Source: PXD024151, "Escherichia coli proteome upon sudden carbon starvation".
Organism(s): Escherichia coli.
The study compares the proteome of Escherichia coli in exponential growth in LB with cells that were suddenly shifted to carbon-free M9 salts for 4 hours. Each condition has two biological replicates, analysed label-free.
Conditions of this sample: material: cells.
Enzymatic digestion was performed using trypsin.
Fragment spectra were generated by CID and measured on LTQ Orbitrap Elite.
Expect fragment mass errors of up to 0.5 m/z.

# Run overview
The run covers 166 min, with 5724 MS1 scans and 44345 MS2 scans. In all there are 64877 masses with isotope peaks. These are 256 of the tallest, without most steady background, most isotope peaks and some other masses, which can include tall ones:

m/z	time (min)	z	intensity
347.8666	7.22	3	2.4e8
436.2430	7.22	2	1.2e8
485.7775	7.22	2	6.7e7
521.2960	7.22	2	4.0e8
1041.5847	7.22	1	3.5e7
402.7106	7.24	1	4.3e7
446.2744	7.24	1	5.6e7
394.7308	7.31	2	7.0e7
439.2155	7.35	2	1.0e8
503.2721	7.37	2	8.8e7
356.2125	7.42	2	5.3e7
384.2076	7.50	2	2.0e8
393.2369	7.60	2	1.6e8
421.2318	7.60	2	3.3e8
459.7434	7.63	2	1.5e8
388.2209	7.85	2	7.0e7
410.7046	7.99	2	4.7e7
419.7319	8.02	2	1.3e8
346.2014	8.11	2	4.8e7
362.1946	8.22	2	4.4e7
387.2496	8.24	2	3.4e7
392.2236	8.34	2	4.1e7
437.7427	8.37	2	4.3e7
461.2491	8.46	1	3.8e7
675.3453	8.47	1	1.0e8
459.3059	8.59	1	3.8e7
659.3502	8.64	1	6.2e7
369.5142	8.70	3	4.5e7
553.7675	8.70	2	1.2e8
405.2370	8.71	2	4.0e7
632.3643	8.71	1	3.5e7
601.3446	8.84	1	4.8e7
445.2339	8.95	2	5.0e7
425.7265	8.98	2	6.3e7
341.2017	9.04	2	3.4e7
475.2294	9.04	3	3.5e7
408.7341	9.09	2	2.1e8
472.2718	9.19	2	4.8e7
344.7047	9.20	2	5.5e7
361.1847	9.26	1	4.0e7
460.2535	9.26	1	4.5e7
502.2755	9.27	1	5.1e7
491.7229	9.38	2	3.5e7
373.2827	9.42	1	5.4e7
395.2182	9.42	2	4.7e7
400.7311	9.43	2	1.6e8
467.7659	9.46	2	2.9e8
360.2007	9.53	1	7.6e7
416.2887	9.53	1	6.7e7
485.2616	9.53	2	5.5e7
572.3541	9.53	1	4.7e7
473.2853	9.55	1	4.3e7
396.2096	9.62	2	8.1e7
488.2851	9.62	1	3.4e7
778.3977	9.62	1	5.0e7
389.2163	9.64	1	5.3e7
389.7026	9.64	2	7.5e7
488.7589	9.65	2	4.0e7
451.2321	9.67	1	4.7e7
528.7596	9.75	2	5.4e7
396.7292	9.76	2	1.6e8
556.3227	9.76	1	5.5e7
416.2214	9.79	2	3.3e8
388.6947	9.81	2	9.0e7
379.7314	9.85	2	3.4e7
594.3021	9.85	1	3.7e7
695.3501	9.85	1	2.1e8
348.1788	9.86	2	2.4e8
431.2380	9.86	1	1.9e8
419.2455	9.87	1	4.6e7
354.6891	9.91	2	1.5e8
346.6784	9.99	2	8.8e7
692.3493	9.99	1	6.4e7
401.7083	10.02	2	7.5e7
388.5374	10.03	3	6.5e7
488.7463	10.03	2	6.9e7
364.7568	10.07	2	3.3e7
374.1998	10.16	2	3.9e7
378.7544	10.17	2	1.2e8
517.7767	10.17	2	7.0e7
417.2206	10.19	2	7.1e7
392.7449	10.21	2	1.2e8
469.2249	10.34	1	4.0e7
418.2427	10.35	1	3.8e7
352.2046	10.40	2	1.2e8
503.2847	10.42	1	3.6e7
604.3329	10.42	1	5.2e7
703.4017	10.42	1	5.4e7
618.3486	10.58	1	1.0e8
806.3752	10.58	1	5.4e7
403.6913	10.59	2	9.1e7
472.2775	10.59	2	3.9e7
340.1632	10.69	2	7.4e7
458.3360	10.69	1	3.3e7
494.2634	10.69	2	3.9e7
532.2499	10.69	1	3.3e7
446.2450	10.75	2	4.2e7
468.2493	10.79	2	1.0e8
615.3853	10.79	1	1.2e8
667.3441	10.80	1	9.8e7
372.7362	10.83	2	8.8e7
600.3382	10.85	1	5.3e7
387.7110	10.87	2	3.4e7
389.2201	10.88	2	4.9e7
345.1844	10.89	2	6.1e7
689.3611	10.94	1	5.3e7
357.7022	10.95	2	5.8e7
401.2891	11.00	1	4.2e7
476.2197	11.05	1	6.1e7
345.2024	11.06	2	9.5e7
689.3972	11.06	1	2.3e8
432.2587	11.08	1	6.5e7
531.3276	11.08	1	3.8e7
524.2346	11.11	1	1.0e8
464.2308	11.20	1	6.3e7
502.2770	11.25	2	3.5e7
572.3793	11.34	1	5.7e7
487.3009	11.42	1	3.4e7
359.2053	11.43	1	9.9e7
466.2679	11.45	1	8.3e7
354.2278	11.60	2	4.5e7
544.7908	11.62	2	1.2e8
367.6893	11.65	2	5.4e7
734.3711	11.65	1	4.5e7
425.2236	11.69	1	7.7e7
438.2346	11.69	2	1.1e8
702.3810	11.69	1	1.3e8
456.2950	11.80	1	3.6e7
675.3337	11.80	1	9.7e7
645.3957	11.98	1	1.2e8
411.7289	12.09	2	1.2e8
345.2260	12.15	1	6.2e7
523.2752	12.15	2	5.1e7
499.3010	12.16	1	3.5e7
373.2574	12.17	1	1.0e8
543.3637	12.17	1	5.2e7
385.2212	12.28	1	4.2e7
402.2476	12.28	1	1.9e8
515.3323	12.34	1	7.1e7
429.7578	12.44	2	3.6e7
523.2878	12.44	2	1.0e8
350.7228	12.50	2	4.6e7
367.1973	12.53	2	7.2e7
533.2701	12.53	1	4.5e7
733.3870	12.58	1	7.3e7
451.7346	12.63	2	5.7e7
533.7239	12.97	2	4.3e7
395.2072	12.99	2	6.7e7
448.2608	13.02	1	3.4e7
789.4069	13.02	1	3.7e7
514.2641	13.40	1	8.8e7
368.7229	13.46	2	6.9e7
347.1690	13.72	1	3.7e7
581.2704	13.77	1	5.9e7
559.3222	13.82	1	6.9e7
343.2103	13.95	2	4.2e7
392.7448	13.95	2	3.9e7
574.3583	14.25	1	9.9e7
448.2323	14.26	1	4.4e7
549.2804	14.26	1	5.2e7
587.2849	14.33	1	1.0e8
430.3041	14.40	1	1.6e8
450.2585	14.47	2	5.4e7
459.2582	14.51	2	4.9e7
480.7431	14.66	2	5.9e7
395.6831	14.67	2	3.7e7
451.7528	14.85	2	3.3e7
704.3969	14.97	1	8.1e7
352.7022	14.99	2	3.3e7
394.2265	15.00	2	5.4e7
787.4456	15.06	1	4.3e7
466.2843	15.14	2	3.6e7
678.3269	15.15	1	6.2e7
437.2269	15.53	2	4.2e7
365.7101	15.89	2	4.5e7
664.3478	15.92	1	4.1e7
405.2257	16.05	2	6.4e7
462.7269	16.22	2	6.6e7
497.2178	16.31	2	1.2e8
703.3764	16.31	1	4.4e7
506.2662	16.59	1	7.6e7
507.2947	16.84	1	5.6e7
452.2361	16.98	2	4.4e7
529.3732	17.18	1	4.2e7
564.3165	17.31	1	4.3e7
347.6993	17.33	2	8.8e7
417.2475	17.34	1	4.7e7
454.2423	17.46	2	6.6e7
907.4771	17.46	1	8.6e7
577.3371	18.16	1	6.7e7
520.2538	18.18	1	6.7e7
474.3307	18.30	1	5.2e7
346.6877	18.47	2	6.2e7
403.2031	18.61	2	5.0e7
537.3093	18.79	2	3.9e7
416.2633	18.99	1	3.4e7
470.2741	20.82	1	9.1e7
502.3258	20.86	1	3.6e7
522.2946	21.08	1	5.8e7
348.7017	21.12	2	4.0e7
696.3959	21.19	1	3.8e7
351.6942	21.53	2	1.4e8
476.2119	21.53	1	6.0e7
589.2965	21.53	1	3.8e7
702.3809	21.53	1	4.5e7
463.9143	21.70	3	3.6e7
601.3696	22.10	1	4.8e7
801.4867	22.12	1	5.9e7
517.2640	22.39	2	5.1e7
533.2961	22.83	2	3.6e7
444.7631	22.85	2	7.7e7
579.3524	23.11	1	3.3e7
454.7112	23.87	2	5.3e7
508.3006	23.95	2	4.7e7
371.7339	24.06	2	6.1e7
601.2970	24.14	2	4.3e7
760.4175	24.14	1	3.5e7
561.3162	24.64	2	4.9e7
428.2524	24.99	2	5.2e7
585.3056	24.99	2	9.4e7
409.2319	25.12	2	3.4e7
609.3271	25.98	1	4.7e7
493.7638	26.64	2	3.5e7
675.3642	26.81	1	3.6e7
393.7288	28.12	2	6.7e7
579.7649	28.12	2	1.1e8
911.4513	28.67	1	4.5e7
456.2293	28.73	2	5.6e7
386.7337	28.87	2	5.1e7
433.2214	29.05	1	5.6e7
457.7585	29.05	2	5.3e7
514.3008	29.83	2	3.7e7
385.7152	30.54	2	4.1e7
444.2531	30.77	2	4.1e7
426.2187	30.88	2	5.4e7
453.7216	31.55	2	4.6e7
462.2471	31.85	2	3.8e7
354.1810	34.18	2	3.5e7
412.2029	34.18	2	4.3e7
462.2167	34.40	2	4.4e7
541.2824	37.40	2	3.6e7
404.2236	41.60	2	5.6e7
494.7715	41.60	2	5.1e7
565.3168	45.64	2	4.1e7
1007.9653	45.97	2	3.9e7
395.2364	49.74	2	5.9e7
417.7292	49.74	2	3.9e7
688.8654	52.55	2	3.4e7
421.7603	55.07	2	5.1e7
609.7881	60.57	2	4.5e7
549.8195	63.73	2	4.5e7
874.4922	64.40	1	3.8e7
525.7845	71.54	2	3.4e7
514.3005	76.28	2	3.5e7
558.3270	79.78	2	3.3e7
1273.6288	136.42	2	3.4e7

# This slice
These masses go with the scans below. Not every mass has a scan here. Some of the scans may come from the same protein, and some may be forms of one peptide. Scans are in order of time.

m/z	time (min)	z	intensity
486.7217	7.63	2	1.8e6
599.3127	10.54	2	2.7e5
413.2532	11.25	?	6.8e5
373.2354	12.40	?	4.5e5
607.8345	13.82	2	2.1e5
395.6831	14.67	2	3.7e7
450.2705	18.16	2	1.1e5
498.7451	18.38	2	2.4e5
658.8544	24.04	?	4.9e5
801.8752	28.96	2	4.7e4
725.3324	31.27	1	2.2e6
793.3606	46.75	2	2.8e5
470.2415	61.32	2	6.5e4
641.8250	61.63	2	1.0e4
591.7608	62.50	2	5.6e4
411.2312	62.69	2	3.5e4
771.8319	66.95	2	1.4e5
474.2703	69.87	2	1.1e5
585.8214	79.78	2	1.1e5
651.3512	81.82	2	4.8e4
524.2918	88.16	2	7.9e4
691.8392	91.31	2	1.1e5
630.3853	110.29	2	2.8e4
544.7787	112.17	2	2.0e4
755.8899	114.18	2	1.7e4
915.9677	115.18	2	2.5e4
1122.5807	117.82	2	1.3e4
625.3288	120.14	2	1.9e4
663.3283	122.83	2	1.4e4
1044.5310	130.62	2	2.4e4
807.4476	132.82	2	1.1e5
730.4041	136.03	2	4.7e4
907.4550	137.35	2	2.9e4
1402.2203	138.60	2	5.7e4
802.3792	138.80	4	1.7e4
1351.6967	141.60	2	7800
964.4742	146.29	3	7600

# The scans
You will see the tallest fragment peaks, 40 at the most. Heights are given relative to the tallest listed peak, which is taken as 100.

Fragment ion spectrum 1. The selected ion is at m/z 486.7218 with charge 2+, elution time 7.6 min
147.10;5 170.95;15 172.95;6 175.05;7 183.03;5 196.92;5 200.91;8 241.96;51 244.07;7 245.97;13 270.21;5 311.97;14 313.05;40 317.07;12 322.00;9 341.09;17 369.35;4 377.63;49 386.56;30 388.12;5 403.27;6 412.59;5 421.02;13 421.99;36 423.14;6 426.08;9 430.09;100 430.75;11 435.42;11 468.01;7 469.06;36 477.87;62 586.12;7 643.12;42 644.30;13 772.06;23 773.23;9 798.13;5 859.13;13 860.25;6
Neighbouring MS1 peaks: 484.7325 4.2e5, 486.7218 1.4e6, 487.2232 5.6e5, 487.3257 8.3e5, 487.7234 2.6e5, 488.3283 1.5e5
Candidates:
1. ISEGC[Carbamidomethyl]NHR, probability 0.99
Marked peaks: 172.95 = a2+ | 175.05 = y1+ | 183.03 = b2-H2O+ | 200.91 = b2+ | 311.97 = y2+ or b3-H2O+ | 322.00 = y5++ | 377.63 = y6-H2O++ | 386.56 = y6++ | 421.02 = y7-H2O++ | 426.08 = y3+ | 430.09 = y7++ | 477.87 = precursor-H2O++ | 586.12 = y4+ | 643.12 = y5+ | 644.30 = y5+ 13C | 772.06 = y6+ | 773.23 = y6+ 13C | 798.13 = b7+ | 859.13 = y7+ | 860.25 = y7+ 13C

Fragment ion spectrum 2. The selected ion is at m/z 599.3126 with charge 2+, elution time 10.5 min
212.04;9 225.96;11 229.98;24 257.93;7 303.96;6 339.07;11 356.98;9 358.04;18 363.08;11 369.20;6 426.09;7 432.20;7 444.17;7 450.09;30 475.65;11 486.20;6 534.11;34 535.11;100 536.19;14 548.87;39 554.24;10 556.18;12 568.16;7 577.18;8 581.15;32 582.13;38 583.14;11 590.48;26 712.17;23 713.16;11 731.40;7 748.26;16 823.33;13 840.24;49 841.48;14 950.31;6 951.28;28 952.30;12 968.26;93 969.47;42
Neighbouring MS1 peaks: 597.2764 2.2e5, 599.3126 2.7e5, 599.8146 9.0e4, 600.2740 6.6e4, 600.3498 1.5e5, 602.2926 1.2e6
Candidates:
1. TKQQYVSSEK, probability 0.99
Marked peaks: 212.04 = b2-H2O+ | 229.98 = b2+ | 257.93 = y2-H2O+ | 356.98 = y6++ | 358.04 = b3+ | 363.08 = y3+ | 432.20 = y4-H2O+ | 450.09 = y4+ | 475.65 = y8-H2O++ | 486.20 = b4+ | 548.87 = y9++ | 590.48 = precursor-H2O++ | 712.17 = y6+ | 713.16 = y6+ 13C | 748.26 = b6+ | 823.33 = y7-NH3+ | 840.24 = y7+ | 950.31 = y8-H2O+ | 951.28 = y8-NH3+ | 952.30 = y8-NH3+ 13C | 968.26 = y8+

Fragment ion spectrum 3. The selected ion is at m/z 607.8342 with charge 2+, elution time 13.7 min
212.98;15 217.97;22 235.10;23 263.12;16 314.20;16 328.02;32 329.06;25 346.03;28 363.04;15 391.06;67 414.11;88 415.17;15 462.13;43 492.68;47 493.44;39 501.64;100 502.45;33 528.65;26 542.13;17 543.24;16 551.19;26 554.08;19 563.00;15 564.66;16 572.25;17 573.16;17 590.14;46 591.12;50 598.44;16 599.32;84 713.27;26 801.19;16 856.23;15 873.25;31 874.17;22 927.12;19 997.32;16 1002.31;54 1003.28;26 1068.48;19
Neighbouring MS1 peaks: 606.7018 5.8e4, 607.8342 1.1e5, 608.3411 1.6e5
Candidates:
1. LVEC[Carbamidomethyl]NGKPVAK, probability 0.99
Marked peaks: 212.98 = b2+ | 217.97 = y2+ | 314.20 = a3+ | 414.11 = y4+ | 415.17 = y4+ 13C | 501.64 = y9++ | 542.13 = y5+ | 551.19 = y10++ | 599.32 = y6+ | 713.27 = y7+ | 801.19 = b7+ | 856.23 = y8-NH3+ | 873.25 = y8+ | 874.17 = y8+ 13C | 997.32 = b9+ | 1002.31 = y9+ | 1003.28 = y9+ 13C | 1068.48 = b10+

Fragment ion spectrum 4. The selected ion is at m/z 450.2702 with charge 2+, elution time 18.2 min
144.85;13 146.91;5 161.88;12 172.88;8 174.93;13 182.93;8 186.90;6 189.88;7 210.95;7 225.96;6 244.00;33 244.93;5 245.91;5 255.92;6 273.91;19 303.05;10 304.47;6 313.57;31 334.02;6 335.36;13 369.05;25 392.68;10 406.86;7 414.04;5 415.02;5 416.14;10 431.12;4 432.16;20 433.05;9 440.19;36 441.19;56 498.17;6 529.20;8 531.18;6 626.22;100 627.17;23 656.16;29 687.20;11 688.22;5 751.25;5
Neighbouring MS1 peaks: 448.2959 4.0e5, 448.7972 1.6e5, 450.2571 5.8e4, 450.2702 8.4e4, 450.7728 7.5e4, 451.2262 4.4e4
Candidates:
1. SGEPLIRK, probability 0.99
Marked peaks: 144.85 = b2+ | 146.91 = y1+ | 245.91 = a3+ | 255.92 = b3-H2O+ | 273.91 = b3+ | 303.05 = y2+ | 313.57 = y5++ | 416.14 = y3+ | 441.19 = precursor-H2O++ | 529.20 = y4+ | 626.22 = y5+ | 627.17 = y5+ 13C

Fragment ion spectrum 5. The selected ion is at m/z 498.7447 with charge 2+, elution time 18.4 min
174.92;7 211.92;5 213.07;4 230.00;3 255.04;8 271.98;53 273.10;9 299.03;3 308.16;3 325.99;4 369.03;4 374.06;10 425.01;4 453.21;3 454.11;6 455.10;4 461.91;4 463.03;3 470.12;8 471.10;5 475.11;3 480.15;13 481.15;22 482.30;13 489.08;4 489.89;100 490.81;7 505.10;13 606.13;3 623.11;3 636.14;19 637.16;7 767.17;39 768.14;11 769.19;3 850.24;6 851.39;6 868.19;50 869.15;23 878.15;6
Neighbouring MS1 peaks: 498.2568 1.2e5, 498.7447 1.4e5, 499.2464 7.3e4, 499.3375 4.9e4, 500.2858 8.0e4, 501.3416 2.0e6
Candidates:
1. KTMMMAQR, probability 0.99
Marked peaks: 174.92 = y1+ | 211.92 = b2-H2O+ | 230.00 = b2+ | 374.06 = y3+ | 475.11 = b4-NH3+ | 489.89 = precursor-H2O++ | 505.10 = y4+ | 606.13 = b5-NH3+ | 623.11 = b5+ | 636.14 = y5+ | 637.16 = y5+ 13C | 767.17 = y6+ | 768.14 = y6+ 13C | 850.24 = y7-H2O+ | 868.19 = y7+ | 869.15 = y7+ 13C

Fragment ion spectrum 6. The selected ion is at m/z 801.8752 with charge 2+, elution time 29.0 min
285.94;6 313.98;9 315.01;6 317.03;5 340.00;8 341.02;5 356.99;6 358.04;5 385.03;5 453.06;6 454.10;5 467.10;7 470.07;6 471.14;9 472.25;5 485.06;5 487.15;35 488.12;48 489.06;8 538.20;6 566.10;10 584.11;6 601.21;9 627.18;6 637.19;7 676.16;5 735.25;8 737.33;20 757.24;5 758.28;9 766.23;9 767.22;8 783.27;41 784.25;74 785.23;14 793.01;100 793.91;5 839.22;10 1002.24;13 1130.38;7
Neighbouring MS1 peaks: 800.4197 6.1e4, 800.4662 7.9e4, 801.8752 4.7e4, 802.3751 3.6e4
Candidates:
1. QTDKQYYMNQQR, probability 0.90
Marked peaks: 285.94 = y2-NH3+ | 317.03 = a3+ | 566.10 = y8++ | 584.11 = b5-NH3+ | 601.21 = b5+ | 676.16 = y5+ | 793.01 = precursor-H2O++ | 839.22 = y6+ | 1002.24 = y7+ | 1130.38 = y8+

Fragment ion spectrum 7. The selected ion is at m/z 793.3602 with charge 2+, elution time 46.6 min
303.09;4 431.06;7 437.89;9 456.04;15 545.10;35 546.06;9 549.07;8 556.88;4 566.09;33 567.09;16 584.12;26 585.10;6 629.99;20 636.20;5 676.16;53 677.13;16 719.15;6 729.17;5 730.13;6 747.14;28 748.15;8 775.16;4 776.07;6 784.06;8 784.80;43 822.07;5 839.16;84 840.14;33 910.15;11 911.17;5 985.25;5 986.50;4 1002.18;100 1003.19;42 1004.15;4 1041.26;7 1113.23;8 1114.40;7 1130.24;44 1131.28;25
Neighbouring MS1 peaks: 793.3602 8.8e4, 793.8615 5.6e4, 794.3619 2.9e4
Against scan 6, this peptide measures about 17.03 Da lighter. Recurring here: scan 6's y5+, y6+, y7+ and y8+. Shifted by that mass: scan 6's b5+ to 584.12.
Candidates:
1. [Gln->pyro-Glu]-QTDKQYYMNQQR, probability 0.99
Marked peaks: 303.09 = y2+ | 431.06 = y3+ | 437.89 = b4-H2O+ | 456.04 = b4+ | 545.10 = y4+ | 546.06 = y4+ 13C | 566.09 = b5-H2O+ or y8++ | 584.12 = b5+ | 585.10 = b5+ 13C | 629.99 = y9++ | 676.16 = y5+ | 677.13 = y5+ 13C | 719.15 = a6+ | 729.17 = b6-H2O+ | 730.13 = b6-NH3+ | 747.14 = b6+ | 748.15 = b6+ 13C | 784.06 = precursor-H2O++ | 839.16 = y6+ | 840.14 = y6+ 13C | 910.15 = b7+ | 911.17 = b7+ 13C | 985.25 = y7-NH3+ | 1002.18 = y7+ | 1003.19 = y7+ 13C | 1041.26 = b8+ | 1113.23 = y8-NH3+ | 1114.40 = y8-NH3+ 13C | 1130.24 = y8+ | 1131.28 = y8+ 13C

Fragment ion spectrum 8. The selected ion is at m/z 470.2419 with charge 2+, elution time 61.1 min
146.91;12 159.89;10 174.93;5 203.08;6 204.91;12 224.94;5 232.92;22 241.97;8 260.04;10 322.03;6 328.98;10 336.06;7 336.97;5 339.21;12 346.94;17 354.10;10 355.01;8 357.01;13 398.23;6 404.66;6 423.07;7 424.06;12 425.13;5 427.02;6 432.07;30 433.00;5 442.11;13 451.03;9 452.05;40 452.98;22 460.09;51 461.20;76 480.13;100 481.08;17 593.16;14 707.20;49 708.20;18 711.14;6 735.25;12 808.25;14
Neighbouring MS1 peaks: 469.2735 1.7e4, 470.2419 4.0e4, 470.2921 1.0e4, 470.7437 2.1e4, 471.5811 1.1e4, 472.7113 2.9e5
Candidates:
1. MTNIGTFR, probability 0.99
Marked peaks: 174.93 = y1+ | 204.91 = a2+ | 232.92 = b2+ | 322.03 = y2+ | 328.98 = b3-H2O+ | 346.94 = b3+ | 354.10 = y6++ | 404.66 = y7++ | 423.07 = y3+ | 432.07 = a4+ | 442.11 = b4-H2O+ | 460.09 = b4+ | 461.20 = precursor-H2O++ | 480.13 = y4+ | 481.08 = y4+ 13C | 593.16 = y5+ | 707.20 = y6+ | 708.20 = y6+ 13C | 808.25 = y7+

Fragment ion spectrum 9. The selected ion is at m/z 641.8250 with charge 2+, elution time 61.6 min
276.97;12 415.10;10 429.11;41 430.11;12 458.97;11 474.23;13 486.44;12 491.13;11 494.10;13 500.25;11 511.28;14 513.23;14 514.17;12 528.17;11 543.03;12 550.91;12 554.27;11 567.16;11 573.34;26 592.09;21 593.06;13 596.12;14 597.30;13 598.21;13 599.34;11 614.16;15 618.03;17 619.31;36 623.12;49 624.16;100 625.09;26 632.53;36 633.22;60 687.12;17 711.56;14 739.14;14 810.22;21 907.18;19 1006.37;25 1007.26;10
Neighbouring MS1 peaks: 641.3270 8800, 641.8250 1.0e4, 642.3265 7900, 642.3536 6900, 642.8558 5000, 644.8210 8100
Candidates:
1. YIVDGAAVAEM[Oxidation]K, probability 0.98
Marked peaks: 276.97 = b2+ | 491.13 = b4+ | 494.10 = y4+ | 619.31 = b6+ | 632.53 = precursor-H2O++ | 907.18 = y9+ | 1006.37 = y10+ | 1007.26 = y10+ 13C

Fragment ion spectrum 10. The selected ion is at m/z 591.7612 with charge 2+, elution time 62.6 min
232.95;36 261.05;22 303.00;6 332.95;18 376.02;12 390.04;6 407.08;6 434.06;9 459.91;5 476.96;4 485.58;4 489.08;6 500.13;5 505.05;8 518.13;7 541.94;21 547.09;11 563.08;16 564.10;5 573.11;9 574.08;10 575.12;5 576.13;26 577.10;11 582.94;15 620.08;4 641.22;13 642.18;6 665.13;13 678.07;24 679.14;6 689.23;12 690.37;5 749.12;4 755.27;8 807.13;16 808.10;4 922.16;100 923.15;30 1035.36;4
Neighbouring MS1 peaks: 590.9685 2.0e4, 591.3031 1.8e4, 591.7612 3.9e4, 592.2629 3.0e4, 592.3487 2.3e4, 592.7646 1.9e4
Candidates:
1. FLDEDEMQR, probability 0.99
Marked peaks: 232.95 = a2+ | 261.05 = b2+ | 303.00 = y2+ | 376.02 = b3+ | 434.06 = y3+ | 505.05 = b4+ | 518.13 = y8++ | 563.08 = y4+ | 564.10 = y4+ 13C | 620.08 = b5+ | 678.07 = y5+ | 679.14 = y5+ 13C | 749.12 = b6+ | 807.13 = y6+ | 808.10 = y6+ 13C | 922.16 = y7+ | 923.15 = y7+ 13C | 1035.36 = y8+

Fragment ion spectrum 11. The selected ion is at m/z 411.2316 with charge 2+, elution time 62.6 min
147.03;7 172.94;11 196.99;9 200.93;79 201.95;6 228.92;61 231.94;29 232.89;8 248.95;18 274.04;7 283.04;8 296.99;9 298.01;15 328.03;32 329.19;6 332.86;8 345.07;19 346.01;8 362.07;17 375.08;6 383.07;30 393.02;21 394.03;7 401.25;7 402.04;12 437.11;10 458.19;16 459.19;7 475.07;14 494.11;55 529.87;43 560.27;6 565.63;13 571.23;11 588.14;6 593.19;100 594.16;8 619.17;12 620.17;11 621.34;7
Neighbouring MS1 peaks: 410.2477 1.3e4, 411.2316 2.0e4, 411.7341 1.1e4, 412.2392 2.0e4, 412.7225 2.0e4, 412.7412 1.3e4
Candidates:
1. DIVGYVR, probability 0.95
Marked peaks: 200.93 = a2+ | 228.92 = b2+ | 274.04 = y2+ | 296.99 = y5++ | 328.03 = b3+ | 402.04 = precursor-H2O++ | 437.11 = y3+ | 494.11 = y4+ | 593.19 = y5+ | 594.16 = y5+ 13C | 619.17 = a6+

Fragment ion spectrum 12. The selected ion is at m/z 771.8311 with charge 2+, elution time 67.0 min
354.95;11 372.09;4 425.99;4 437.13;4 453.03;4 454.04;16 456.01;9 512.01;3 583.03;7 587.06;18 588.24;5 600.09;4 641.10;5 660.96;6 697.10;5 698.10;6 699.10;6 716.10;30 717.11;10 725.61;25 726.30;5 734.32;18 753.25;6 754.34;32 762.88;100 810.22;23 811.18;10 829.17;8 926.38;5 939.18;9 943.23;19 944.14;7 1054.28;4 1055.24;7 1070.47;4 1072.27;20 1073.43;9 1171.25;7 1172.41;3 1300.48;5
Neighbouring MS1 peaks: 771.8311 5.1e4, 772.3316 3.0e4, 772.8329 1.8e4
Candidates:
1. QNEVENLEMHNEG, probability 0.99
Marked peaks: 354.95 = b3-NH3+ | 372.09 = b3+ | 453.03 = b4-H2O+ | 454.04 = b4-NH3+ | 456.01 = y4+ | 583.03 = b5-NH3+ | 587.06 = y5+ | 588.24 = y5+ 13C | 600.09 = b5+ | 697.10 = b6-NH3+ | 698.10 = y6-H2O+ | 699.10 = y6-NH3+ | 716.10 = y6+ | 717.11 = y6+ 13C | 734.32 = b12++ | 762.88 = precursor-H2O++ | 810.22 = b7-NH3+ | 829.17 = y7+ | 939.18 = b8-NH3+ | 943.23 = y8+ | 944.14 = y8+ 13C | 1054.28 = y9-H2O+ | 1055.24 = y9-NH3+ | 1072.27 = y9+ | 1073.43 = y9+ 13C | 1171.25 = y10+ | 1172.41 = y10+ 13C | 1300.48 = y11+

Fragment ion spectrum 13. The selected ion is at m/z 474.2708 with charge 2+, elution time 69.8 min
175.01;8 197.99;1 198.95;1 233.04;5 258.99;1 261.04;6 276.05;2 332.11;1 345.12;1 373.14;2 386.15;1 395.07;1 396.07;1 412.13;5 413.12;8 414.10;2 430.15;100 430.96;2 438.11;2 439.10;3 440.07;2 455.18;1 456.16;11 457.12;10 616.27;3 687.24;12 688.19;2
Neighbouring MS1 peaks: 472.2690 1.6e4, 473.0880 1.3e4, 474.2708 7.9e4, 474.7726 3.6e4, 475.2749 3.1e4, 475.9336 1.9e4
Candidates:
1. IFAGGDIVR, probability 0.45
Marked peaks: 175.01 = y1+ | 233.04 = a2+ | 261.04 = b2+ | 616.27 = y6+ | 687.24 = y7+ | 688.19 = y7+ 13C

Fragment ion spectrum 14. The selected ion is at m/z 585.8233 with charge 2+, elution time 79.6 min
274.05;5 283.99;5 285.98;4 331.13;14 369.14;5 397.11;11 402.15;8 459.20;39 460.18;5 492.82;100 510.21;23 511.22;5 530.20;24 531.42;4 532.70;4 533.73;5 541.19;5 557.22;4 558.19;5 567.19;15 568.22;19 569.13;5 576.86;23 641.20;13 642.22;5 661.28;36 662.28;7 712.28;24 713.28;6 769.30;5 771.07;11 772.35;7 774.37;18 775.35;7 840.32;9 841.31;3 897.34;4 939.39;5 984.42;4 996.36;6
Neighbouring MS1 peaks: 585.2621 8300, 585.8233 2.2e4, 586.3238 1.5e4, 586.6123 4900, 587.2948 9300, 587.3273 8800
Candidates:
1. DAPIIMAGAGVR, probability 0.99
Marked peaks: 274.05 = y2+ | 283.99 = b3+ | 331.13 = y3+ | 369.14 = a4+ | 397.11 = b4+ | 402.15 = y4+ | 459.20 = y5+ | 460.18 = y5+ 13C | 492.82 = y10++ | 510.21 = b5+ | 511.22 = b5+ 13C | 530.20 = y6+ | 576.86 = precursor-H2O++ | 641.20 = b6+ | 642.22 = b6+ 13C | 661.28 = y7+ | 662.28 = y7+ 13C | 712.28 = b7+ | 713.28 = b7+ 13C | 769.30 = b8+ | 774.37 = y8+ | 775.35 = y8+ 13C | 840.32 = b9+ | 841.31 = b9+ 13C | 897.34 = b10+ | 984.42 = y10+ | 996.36 = b11+

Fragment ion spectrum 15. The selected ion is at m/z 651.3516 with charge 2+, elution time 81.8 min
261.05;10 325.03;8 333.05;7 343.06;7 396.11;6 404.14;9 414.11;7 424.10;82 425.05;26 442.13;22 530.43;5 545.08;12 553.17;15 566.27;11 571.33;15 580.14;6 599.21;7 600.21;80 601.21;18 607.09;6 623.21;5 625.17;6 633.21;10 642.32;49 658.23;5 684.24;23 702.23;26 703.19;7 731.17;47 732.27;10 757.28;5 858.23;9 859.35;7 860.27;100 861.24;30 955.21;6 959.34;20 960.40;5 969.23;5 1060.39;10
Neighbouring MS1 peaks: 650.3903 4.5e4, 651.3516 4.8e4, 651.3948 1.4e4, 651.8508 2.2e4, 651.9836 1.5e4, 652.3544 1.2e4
Candidates:
1. GLATVEMPVATGR, probability 0.99
Marked peaks: 325.03 = b4-H2O+ | 333.05 = y3+ | 343.06 = b4+ | 404.14 = y4+ | 414.11 = a5+ | 424.10 = b5-H2O+ | 425.05 = b5-H2O+ 13C | 442.13 = b5+ | 553.17 = b6-H2O+ | 566.27 = y11++ | 571.33 = b6+ | 600.21 = y6+ | 601.21 = y6+ 13C | 623.21 = y12++ | 642.32 = precursor-H2O++ | 684.24 = b7-H2O+ | 702.23 = b7+ | 703.19 = b7+ 13C | 731.17 = y7+ | 732.27 = y7+ 13C | 860.27 = y8+ | 861.24 = y8+ 13C | 959.34 = y9+ | 960.40 = y9+ 13C | 969.23 = b10+ | 1060.39 = y10+

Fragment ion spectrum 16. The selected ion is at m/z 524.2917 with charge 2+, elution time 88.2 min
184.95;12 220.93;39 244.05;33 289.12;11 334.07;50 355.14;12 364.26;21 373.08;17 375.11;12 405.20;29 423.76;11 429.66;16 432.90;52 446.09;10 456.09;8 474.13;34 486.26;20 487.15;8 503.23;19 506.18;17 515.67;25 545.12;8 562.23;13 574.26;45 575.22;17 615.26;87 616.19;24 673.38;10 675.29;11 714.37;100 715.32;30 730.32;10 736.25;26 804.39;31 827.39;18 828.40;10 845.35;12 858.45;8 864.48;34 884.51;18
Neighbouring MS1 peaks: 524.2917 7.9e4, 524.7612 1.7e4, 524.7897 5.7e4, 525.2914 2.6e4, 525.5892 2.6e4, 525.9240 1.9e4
Candidates:
1. YGLVELEPK, probability 0.99
Marked peaks: 220.93 = b2+ | 244.05 = y2+ | 334.07 = b3+ | 355.14 = y3-H2O+ | 373.08 = y3+ | 405.20 = a4+ or y7-H2O++ | 486.26 = y4+ | 487.15 = y4+ 13C | 562.23 = b5+ | 615.26 = y5+ | 616.19 = y5+ 13C | 675.29 = b6+ | 714.37 = y6+ | 715.32 = y6+ 13C | 804.39 = b7+ | 827.39 = y7+ | 828.40 = y7+ 13C | 884.51 = y8+

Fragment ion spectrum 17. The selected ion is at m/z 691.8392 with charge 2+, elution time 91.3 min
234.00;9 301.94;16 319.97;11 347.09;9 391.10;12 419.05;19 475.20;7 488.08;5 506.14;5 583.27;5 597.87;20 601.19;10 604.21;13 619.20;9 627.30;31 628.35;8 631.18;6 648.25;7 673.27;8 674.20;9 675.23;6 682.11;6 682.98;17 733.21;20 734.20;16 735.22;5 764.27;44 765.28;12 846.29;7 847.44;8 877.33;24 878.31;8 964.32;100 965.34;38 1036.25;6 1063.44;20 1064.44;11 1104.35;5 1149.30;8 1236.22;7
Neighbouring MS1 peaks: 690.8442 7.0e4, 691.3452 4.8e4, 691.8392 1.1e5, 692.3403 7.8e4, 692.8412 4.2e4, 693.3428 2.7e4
Candidates:
1. TSMVSLC[Carbamidomethyl]EQLSK, probability 0.99
Marked peaks: 234.00 = y2+ | 301.94 = b3-H2O+ | 319.97 = b3+ | 347.09 = y3+ | 391.10 = a4+ | 419.05 = b4+ | 475.20 = y4+ | 488.08 = b5-H2O+ | 506.14 = b5+ | 597.87 = y10++ | 601.19 = b6-H2O+ | 604.21 = y5+ | 619.20 = b6+ | 682.98 = precursor-H2O++ | 764.27 = y6+ | 765.28 = y6+ 13C | 877.33 = y7+ | 878.31 = y7+ 13C | 964.32 = y8+ | 965.34 = y8+ 13C | 1036.25 = b9+ | 1063.44 = y9+ | 1064.44 = y9+ 13C | 1149.30 = b10+

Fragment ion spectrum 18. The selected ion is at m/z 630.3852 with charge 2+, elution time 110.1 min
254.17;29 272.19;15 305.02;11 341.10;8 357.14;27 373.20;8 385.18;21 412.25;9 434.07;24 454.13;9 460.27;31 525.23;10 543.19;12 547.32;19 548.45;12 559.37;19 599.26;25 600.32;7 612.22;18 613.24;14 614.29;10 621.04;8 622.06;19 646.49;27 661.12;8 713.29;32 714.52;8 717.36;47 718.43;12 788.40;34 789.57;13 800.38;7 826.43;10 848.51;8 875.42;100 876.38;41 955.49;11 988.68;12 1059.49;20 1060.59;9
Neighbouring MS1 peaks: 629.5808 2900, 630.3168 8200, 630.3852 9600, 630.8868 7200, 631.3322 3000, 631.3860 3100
Candidates:
1. ISAISAASVSLLK, probability 0.99
Marked peaks: 254.17 = b3-H2O+ | 272.19 = b3+ | 357.14 = a4+ | 373.20 = y3+ | 385.18 = b4+ | 454.13 = b5-H2O+ | 460.27 = y4+ | 525.23 = b6-H2O+ | 543.19 = b6+ | 559.37 = y5+ | 646.49 = y6+ | 717.36 = y7+ | 718.43 = y7+ 13C | 788.40 = y8+ | 789.57 = y8+ 13C | 800.38 = b9+ | 875.42 = y9+ | 876.38 = y9+ 13C | 988.68 = y10+ | 1059.49 = y11+ | 1060.59 = y11+ 13C

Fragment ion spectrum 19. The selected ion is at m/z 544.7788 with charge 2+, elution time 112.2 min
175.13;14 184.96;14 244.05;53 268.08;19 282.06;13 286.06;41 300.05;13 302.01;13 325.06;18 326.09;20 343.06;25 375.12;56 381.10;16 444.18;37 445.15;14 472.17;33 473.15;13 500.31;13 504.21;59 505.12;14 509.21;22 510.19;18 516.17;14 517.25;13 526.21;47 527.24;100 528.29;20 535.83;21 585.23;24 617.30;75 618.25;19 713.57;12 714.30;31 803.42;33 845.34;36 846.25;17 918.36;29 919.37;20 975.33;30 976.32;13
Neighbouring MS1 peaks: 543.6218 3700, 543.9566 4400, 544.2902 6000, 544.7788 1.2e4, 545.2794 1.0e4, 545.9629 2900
Candidates:
1. LGDWLEMPK, probability 0.99
Marked peaks: 244.05 = y2+ | 268.08 = b3-H2O+ | 286.06 = b3+ | 375.12 = y3+ | 472.17 = b4+ | 473.15 = b4+ 13C | 504.21 = y4+ | 505.12 = y4+ 13C | 535.83 = precursor-H2O++ | 585.23 = b5+ | 617.30 = y5+ | 618.25 = y5+ 13C | 714.30 = b6+ | 803.42 = y6+ | 845.34 = b7+ | 846.25 = b7+ 13C | 918.36 = y7+ | 919.37 = y7+ 13C | 975.33 = y8+ | 976.32 = y8+ 13C

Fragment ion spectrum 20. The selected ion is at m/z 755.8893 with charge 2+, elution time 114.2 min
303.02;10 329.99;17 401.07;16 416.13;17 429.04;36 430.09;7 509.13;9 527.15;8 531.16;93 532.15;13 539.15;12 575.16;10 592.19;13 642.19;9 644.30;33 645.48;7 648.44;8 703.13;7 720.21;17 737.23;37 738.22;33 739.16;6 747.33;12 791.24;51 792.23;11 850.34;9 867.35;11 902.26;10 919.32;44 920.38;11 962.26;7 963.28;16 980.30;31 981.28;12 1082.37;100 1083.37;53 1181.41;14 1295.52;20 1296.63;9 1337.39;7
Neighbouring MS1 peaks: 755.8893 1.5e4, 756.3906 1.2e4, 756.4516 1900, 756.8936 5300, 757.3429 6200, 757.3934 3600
Candidates:
1. SQNVYQFIDLQR, probability 0.99
Marked peaks: 303.02 = y2+ | 329.99 = b3+ | 401.07 = a4+ | 416.13 = y3+ | 429.04 = b4+ | 430.09 = b4+ 13C | 531.16 = y4+ | 532.15 = y4+ 13C | 575.16 = b5-NH3+ | 592.19 = b5+ | 644.30 = y5+ | 645.48 = y5+ 13C | 648.44 = y10++ | 703.13 = b6-NH3+ | 720.21 = b6+ | 791.24 = y6+ | 792.23 = y6+ 13C | 867.35 = b7+ | 902.26 = y7-NH3+ | 919.32 = y7+ | 920.38 = y7+ 13C | 962.26 = b8-H2O+ | 963.28 = b8-NH3+ | 980.30 = b8+ | 981.28 = b8+ 13C | 1082.37 = y8+ | 1083.37 = y8+ 13C | 1181.41 = y9+ | 1295.52 = y10+ | 1296.63 = y10+ 13C

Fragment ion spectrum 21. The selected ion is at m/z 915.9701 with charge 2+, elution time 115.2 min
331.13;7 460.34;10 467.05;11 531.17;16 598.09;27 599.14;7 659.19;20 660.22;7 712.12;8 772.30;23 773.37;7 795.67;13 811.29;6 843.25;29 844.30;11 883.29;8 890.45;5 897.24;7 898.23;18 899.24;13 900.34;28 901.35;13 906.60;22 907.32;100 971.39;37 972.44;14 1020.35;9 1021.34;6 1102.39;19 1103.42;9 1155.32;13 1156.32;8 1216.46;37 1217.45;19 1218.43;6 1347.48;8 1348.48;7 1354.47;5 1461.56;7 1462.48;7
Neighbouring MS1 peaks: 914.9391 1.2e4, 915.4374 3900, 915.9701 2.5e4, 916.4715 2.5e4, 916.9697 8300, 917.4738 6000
Candidates:
1. QLQNMNMAQLQAEIAK, probability 0.99
Marked peaks: 331.13 = y3+ | 467.05 = b4-NH3+ | 531.17 = y5+ | 598.09 = b5-NH3+ | 599.14 = b5-NH3+ 13C | 659.19 = y6+ | 660.22 = y6+ 13C | 712.12 = b6-NH3+ | 772.30 = y7+ | 773.37 = y7+ 13C | 843.25 = b7-NH3+ | 844.30 = b7-NH3+ 13C | 883.29 = y8-NH3+ | 900.34 = y8+ | 901.35 = y8+ 13C | 906.60 = precursor-H2O++ | 971.39 = y9+ | 972.44 = y9+ 13C | 1102.39 = y10+ | 1103.42 = y10+ 13C | 1155.32 = b10-NH3+ | 1156.32 = b10-NH3+ 13C | 1216.46 = y11+ | 1217.45 = y11+ 13C | 1347.48 = y12+ | 1348.48 = y12+ 13C | 1354.47 = b12-NH3+ | 1461.56 = y13+ | 1462.48 = y13+ 13C

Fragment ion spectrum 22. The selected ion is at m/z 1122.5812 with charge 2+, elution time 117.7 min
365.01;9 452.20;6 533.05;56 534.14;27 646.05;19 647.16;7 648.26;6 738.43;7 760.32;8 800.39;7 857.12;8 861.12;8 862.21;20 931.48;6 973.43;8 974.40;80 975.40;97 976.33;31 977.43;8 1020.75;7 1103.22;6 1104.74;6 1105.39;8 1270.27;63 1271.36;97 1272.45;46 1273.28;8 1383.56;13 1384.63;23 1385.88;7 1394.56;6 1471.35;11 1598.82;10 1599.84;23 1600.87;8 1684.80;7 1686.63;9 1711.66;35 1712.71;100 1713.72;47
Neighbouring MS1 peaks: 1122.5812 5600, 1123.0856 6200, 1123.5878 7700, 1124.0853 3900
Candidates:
1. RAGLYAQTLPAQLSQLPAC[Carbamidomethyl]GE, probability 0.90
Marked peaks: 365.01 = y3+ | 533.05 = y5+ | 646.05 = y6+ | 647.16 = y6+ 13C | 760.32 = b7+ | 974.40 = b9+ or y9+ | 1270.27 = y12+ | 1383.56 = y13+ or b13+ | 1598.82 = b15+ | 1711.66 = b16+

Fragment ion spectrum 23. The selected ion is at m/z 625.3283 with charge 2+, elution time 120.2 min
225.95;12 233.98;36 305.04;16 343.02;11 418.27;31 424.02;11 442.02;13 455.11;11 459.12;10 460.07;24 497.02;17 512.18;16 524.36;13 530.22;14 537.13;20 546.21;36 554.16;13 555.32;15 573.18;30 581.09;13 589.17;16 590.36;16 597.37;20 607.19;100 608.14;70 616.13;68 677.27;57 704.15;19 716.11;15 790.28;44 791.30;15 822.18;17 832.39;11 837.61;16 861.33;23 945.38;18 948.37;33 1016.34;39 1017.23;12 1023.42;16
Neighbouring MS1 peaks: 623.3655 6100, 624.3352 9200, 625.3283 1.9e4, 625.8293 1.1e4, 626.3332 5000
Candidates:
1. SDVSALMQLASK, probability 0.99
Marked peaks: 233.98 = y2+ | 305.04 = y3+ | 418.27 = y4+ | 442.02 = b5-H2O+ | 460.07 = b5+ | 524.36 = y10++ | 546.21 = y5+ | 573.18 = b6+ | 616.13 = precursor-H2O++ | 677.27 = y6+ | 704.15 = b7+ | 790.28 = y7+ | 791.30 = y7+ 13C | 832.39 = b8+ | 861.33 = y8+ | 945.38 = b9+ | 948.37 = y9+ | 1016.34 = b10+ | 1017.23 = b10+ 13C

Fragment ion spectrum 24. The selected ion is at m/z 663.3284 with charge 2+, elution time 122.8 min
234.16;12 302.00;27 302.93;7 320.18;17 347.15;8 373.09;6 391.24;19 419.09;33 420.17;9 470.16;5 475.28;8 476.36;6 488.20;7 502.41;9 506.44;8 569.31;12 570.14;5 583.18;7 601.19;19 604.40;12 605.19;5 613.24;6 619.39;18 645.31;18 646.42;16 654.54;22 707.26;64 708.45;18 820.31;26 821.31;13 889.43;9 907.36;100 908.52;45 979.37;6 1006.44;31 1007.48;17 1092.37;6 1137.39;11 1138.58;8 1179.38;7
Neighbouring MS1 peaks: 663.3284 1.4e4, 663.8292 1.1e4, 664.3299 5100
Compared with scan 17, the neutral mass is about 57.02 Da lighter. The peaks in common include that scan's b3+, b4+, b6+, y2+, y3+, y4+ and y5+. Moved by the same mass: that scan's b9+ to 979.37, b10+ to 1092.37, y6+ to 707.26, y7+ to 820.31, y8+ to 907.36.
Candidates:
1. TSMVSLCEQLSK, probability 0.99
Marked peaks: 234.16 = y2+ | 302.00 = b3-H2O+ | 320.18 = b3+ | 347.15 = y3+ | 391.24 = a4+ | 419.09 = b4+ | 420.17 = b4+ 13C | 475.28 = y4+ | 488.20 = b5-H2O+ | 569.31 = y10++ | 601.19 = b6-H2O+ | 604.40 = y5+ | 613.24 = y11++ | 619.39 = b6+ | 654.54 = precursor-H2O++ | 707.26 = y6+ | 708.45 = y6+ 13C | 820.31 = y7+ | 821.31 = y7+ 13C | 889.43 = y8-H2O+ | 907.36 = y8+ | 908.52 = y8+ 13C | 979.37 = b9+ | 1006.44 = y9+ | 1007.48 = y9+ 13C | 1092.37 = b10+ | 1137.39 = y10+ | 1138.58 = y10+ 13C | 1179.38 = b11+

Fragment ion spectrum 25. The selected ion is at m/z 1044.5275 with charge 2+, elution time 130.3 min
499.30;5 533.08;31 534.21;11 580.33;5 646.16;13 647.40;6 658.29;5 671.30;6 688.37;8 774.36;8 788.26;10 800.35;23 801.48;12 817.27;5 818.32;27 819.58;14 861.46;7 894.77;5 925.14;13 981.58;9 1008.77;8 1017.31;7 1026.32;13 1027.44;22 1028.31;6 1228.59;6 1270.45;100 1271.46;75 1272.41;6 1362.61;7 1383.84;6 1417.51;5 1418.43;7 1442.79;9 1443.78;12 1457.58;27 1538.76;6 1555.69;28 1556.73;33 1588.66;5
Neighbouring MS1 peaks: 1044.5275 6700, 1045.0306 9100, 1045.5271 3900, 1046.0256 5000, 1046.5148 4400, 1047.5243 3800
Compared with scan 22, this peptide measures about 156.11 Da lighter. The peaks in common include that scan's y5+, y6+ and y12+. Moved by the same mass: that scan's b15+ to 1442.79 (b14+ here), b16+ to 1555.69 (b15+ here).
Candidates:
1. AGLYAQTLPAQLSQLPAC[Carbamidomethyl]GE, probability 0.90
Marked peaks: 533.08 = y5+ | 534.21 = y5+ 13C | 646.16 = y6+ | 688.37 = b7-NH3+ | 774.36 = y7+ | 800.35 = b8-H2O+ | 801.48 = b8-H2O+ 13C | 818.32 = b8+ | 861.46 = y8+ | 1270.45 = y12+ | 1271.46 = y12+ 13C | 1442.79 = b14+ | 1538.76 = b15-NH3+ | 1555.69 = b15+ | 1556.73 = b15+ 13C

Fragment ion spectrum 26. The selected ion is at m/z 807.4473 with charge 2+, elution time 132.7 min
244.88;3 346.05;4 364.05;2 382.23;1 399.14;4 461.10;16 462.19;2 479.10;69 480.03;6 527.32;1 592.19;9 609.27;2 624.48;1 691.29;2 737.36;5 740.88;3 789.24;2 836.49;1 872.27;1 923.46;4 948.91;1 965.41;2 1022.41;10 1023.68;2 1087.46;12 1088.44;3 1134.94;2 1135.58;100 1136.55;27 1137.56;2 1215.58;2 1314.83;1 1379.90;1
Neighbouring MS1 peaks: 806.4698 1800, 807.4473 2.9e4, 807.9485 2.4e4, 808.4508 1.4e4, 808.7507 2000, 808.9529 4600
Candidates:
1. GIEVKPGEIVIPFTD, probability 0.99
Marked peaks: 364.05 = y3-H2O+ | 399.14 = b4+ | 461.10 = y4-H2O+ | 462.19 = y4-H2O+ 13C | 479.10 = y4+ | 480.03 = y4+ 13C | 592.19 = y5+ | 691.29 = y6+ | 740.88 = b14++ | 923.46 = b9+ | 1022.41 = b10+ | 1087.46 = y10+ | 1088.44 = y10+ 13C | 1135.58 = b11+ | 1136.55 = b11+ 13C

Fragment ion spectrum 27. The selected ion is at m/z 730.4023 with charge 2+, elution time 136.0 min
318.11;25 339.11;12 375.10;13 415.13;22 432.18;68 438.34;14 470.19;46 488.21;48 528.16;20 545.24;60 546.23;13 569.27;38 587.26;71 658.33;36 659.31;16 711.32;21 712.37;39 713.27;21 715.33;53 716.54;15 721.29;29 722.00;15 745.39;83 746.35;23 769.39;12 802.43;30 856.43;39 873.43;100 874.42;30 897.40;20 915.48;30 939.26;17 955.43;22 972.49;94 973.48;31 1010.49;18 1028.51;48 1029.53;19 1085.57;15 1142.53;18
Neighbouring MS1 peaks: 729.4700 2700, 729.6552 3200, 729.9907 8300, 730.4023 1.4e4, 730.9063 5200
Candidates:
1. AAMTLVQSLLNGNK, probability 0.99
Marked peaks: 318.11 = y3+ | 375.10 = b4+ | 415.13 = y4-NH3+ | 432.18 = y4+ | 470.19 = b5-H2O+ | 488.21 = b5+ | 528.16 = y5-NH3+ | 545.24 = y5+ | 546.23 = y5+ 13C | 569.27 = b6-H2O+ | 587.26 = b6+ | 658.33 = y6+ | 659.31 = y6+ 13C | 715.33 = b7+ | 721.29 = precursor-H2O++ | 745.39 = y7+ | 746.35 = y7+ 13C | 802.43 = b8+ | 873.43 = y8+ | 874.42 = y8+ 13C | 897.40 = b9-H2O+ | 915.48 = b9+ | 955.43 = y9-NH3+ | 972.49 = y9+ | 973.48 = y9+ 13C | 1010.49 = b10-H2O+ | 1028.51 = b10+ | 1029.53 = b10+ 13C | 1085.57 = y10+ | 1142.53 = b11+

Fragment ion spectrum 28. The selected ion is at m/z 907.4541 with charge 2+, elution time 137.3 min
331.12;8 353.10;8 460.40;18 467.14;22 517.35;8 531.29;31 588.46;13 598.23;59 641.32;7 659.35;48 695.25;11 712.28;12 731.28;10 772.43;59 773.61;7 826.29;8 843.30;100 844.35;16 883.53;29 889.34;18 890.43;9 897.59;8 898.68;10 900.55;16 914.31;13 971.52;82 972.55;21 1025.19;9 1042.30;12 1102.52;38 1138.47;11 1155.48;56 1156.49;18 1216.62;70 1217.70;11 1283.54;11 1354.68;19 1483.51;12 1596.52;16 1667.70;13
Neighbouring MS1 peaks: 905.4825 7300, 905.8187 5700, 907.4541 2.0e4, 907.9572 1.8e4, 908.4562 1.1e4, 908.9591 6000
Compared with scan 21, this peptide measures about 17.03 Da lighter. The peaks in common include that scan's y3+, y5+, y6+, y7+, y8+, y9+, y10+ and y11+.
Candidates:
1. [Gln->pyro-Glu]-QLQNMNMAQLQAEIAK, probability 0.99
Marked peaks: 331.12 = y3+ | 353.10 = b3+ | 460.40 = y4+ | 467.14 = b4+ | 531.29 = y5+ | 598.23 = b5+ | 641.32 = y6-H2O+ | 659.35 = y6+ | 695.25 = b6-NH3+ | 712.28 = b6+ | 731.28 = y13++ | 772.43 = y7+ | 773.61 = y7+ 13C | 826.29 = b7-NH3+ | 843.30 = b7+ | 844.35 = b7+ 13C | 883.53 = y8-NH3+ | 898.68 = precursor-H2O++ | 900.55 = y8+ | 914.31 = b8+ | 971.52 = y9+ | 972.55 = y9+ 13C | 1042.30 = b9+ | 1102.52 = y10+ | 1138.47 = b10-NH3+ | 1155.48 = b10+ | 1156.49 = b10+ 13C | 1216.62 = y11+ | 1217.70 = y11+ 13C | 1283.54 = b11+ | 1354.68 = b12+ | 1483.51 = b13+ | 1667.70 = b15+

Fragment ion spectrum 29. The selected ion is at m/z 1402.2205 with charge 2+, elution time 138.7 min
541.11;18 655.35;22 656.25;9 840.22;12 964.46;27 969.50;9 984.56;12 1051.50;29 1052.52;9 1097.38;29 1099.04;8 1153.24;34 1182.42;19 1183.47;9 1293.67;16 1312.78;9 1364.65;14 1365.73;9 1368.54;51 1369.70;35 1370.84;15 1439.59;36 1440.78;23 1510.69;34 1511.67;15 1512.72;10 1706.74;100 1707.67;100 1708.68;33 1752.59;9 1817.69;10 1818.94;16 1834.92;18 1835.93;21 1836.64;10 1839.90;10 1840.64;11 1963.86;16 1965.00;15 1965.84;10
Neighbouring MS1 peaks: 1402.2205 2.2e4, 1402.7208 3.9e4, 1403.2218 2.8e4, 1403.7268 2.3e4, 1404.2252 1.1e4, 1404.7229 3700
Candidates:
1. WQALPMLEQPVAAGEMSPVINPAEPK, probability 0.90
Marked peaks: 541.11 = y5+ | 655.35 = y6+ | 656.25 = y6+ 13C | 840.22 = b7+ | 964.46 = y9+ | 969.50 = b8+ | 1051.50 = y10+ | 1052.52 = y10+ 13C | 1097.38 = b9+ | 1153.24 = y22++ | 1182.42 = y11+ | 1183.47 = y11+ 13C | 1293.67 = b11+ | 1364.65 = b12+ | 1365.73 = b12+ 13C | 1368.54 = y13+ | 1369.70 = y13+ 13C | 1439.59 = y14+ | 1440.78 = y14+ 13C | 1510.69 = y15+ | 1511.67 = y15+ 13C | 1706.74 = y17+ | 1707.67 = y17+ 13C | 1834.92 = y18+ | 1835.93 = y18+ 13C | 1839.90 = b17+ | 1963.86 = y19+ | 1965.00 = y19+ 13C

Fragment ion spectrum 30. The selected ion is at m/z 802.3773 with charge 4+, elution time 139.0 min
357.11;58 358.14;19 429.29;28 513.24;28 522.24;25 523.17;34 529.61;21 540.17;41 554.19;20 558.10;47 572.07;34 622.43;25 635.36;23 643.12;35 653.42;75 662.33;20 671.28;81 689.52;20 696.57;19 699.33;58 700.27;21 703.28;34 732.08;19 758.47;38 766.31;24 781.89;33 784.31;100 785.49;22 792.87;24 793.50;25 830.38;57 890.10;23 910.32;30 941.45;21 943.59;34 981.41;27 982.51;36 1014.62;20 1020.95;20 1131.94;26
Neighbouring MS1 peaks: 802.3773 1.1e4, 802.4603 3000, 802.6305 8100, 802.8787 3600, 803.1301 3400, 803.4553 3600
Candidates: unassigned

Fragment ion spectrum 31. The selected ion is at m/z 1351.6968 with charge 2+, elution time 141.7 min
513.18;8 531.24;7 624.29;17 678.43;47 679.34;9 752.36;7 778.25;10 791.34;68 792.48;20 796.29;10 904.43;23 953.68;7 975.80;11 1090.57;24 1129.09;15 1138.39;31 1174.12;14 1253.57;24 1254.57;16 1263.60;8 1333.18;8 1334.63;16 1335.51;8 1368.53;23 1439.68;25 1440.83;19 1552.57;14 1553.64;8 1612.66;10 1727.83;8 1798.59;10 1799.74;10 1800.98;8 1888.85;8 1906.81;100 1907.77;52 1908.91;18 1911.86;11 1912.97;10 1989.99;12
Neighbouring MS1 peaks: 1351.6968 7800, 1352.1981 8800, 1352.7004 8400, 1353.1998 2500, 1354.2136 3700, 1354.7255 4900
Candidates:
1. [Delta:H(2)C(2)]-TQTAPVATPQELADYDAIIFGTPTR, probability 0.85
Marked peaks: 513.18 = y5-H2O+ | 531.24 = y5+ | 624.29 = b6+ | 678.43 = y6+ | 679.34 = y6+ 13C | 778.25 = b8-H2O+ | 791.34 = y7+ | 792.48 = y7+ 13C | 796.29 = b8+ | 904.43 = y8+ | 953.68 = y17++ | 1090.57 = y10+ | 1129.09 = y21-H2O++ | 1138.39 = y21++ | 1253.57 = y11+ | 1254.57 = y11+ 13C | 1263.60 = b12+ | 1334.63 = b13+ | 1335.51 = b13+ 13C | 1368.53 = y12+ | 1439.68 = y13+ | 1440.83 = y13+ 13C | 1552.57 = y14+ | 1553.64 = y14+ 13C | 1612.66 = b15+ | 1727.83 = b16+ | 1888.85 = y17-H2O+ | 1906.81 = y17+ | 1907.77 = y17+ 13C | 1911.86 = b18+ | 1912.97 = b18+ 13C | 1989.99 = y18-H2O+

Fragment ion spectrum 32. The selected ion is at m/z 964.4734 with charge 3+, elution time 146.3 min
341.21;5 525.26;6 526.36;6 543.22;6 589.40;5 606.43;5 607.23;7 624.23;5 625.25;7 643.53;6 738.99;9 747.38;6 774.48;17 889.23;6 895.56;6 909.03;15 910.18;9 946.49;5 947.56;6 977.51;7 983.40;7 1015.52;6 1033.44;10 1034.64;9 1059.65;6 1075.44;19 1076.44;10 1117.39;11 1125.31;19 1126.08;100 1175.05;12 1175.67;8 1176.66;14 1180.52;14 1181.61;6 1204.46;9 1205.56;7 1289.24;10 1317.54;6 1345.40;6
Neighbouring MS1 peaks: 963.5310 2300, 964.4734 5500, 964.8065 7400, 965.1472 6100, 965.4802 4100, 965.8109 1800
Candidates:
1. TTINLVPENEVLNVLEGEDAETNALR, carrying a calcium ion in place of two protons (+37.947 Da) at an undetermined site, probability 0.40
Marked peaks: 341.21 = y3-H2O+ | 525.26 = b5-H2O+ | 526.36 = b5-NH3+ | 543.22 = b5+ | 624.23 = b6-H2O+ | 625.25 = b6-NH3+ | 774.48 = y7+ | 889.23 = y8+ | 909.03 = b16++ | 946.49 = y17-H2O++ | 1059.65 = b19++ | 1075.44 = y10+ | 1076.44 = y10+ 13C | 1125.31 = y20++ | 1175.05 = y21++ | 1204.46 = y11+ | 1205.56 = y11+ 13C | 1317.54 = y12+ | 1345.40 = y24++

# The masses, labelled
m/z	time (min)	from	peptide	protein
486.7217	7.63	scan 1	ISEGC[Carbamidomethyl]NHR	rimO
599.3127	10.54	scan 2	TKQQYVSSEK	topA
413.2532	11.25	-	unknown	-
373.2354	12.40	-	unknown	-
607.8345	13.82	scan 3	LVEC[Carbamidomethyl]NGKPVAK	pncB
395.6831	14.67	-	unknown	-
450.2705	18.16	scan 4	SGEPLIRK	putA
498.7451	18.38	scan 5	KTMMMAQR	topA
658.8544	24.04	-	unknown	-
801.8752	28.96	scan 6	QTDKQYYMNQQR	eptC
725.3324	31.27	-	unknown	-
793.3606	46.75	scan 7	[Gln->pyro-Glu]-QTDKQYYMNQQR	eptC
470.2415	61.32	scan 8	MTNIGTFR	ybdG
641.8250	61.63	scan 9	YIVDGAAVAEM[Oxidation]K	cutC
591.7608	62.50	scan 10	FLDEDEMQR	ybdG
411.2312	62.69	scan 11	DIVGYVR	putA
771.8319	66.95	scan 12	QNEVENLEMHNEG	purF
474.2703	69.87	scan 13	IFAGGDIVR (only a guess)	gltD, if the peptide is right
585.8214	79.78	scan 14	DAPIIMAGAGVR	cutC
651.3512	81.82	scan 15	GLATVEMPVATGR	truC
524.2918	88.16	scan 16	YGLVELEPK	truC
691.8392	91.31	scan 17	TSMVSLC[Carbamidomethyl]EQLSK	rimO
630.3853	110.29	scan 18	ISAISAASVSLLK	ubiF
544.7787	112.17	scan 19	LGDWLEMPK	ybdG
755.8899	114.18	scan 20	SQNVYQFIDLQR	gltD
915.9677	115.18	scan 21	QLQNMNMAQLQAEIAK	ubiF
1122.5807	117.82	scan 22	RAGLYAQTLPAQLSQLPAC[Carbamidomethyl]GE	rsxG
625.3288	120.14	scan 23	SDVSALMQLASK	astA
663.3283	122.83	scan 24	TSMVSLCEQLSK	rimO
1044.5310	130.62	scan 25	AGLYAQTLPAQLSQLPAC[Carbamidomethyl]GE	rsxG
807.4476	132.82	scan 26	GIEVKPGEIVIPFTD	yceB
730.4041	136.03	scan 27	AAMTLVQSLLNGNK	diaA
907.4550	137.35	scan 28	[Gln->pyro-Glu]-QLQNMNMAQLQAEIAK	ubiF
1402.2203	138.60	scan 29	WQALPMLEQPVAAGEMSPVINPAEPK	putA
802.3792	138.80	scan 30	unknown	-
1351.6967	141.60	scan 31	[Delta:H(2)C(2)]-TQTAPVATPQELADYDAIIFGTPTR	wrbA
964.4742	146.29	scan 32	TTINLVPENEVLNVLEGEDAETNALR with a calcium ion in place of two protons (+37.947 Da); the site is not settled (only a guess)	topA, if the peptide is right

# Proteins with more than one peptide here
- Scans 1, 17 and 24: 2 peptides of Ribosomal protein uS12 methylthiotransferase RimO (rimO, P0AEI5). These scans cover residues 146-153 and 217-228 of its 441 residues.
- Scans 2 and 5: 2 peptides of DNA topoisomerase 1 (topA, P06612). These scans cover residues 303-310 and 835-844 of its 865 residues. Scan 32 may belong here too.
- Scans 4, 11 and 29: 3 peptides of Bifunctional protein PutA (putA, P09546). These scans cover residues 239-246 and 645-677 of its 1320 residues.
- Scans 8, 10 and 19: 3 peptides of Mechanosensing system component YbdG (ybdG, P0AAT4). These scans cover residues 204-212, 276-284 and 321-328 of its 415 residues.
- Scans 9 and 14: 2 peptides of PF03932 family protein CutC (cutC, P67826). These scans cover residues 169-180 and 228-239 of its 248 residues.
- Scans 15 and 16: 2 peptides of tRNA pseudouridine synthase C (truC, P0AA41). These scans cover residues 131-143 and 149-157 of its 260 residues.
- Scans 18, 21 and 28: 2 peptides of 3-demethoxyubiquinol 3-hydroxylase (ubiF, P75728). These scans cover residues 52-64 and 236-251 of its 391 residues.
- Scans 22 and 25: 2 peptides of Ion-translocating oxidoreductase complex subunit G (rsxG, P77285). These scans cover residues 186-206 of its 206 residues.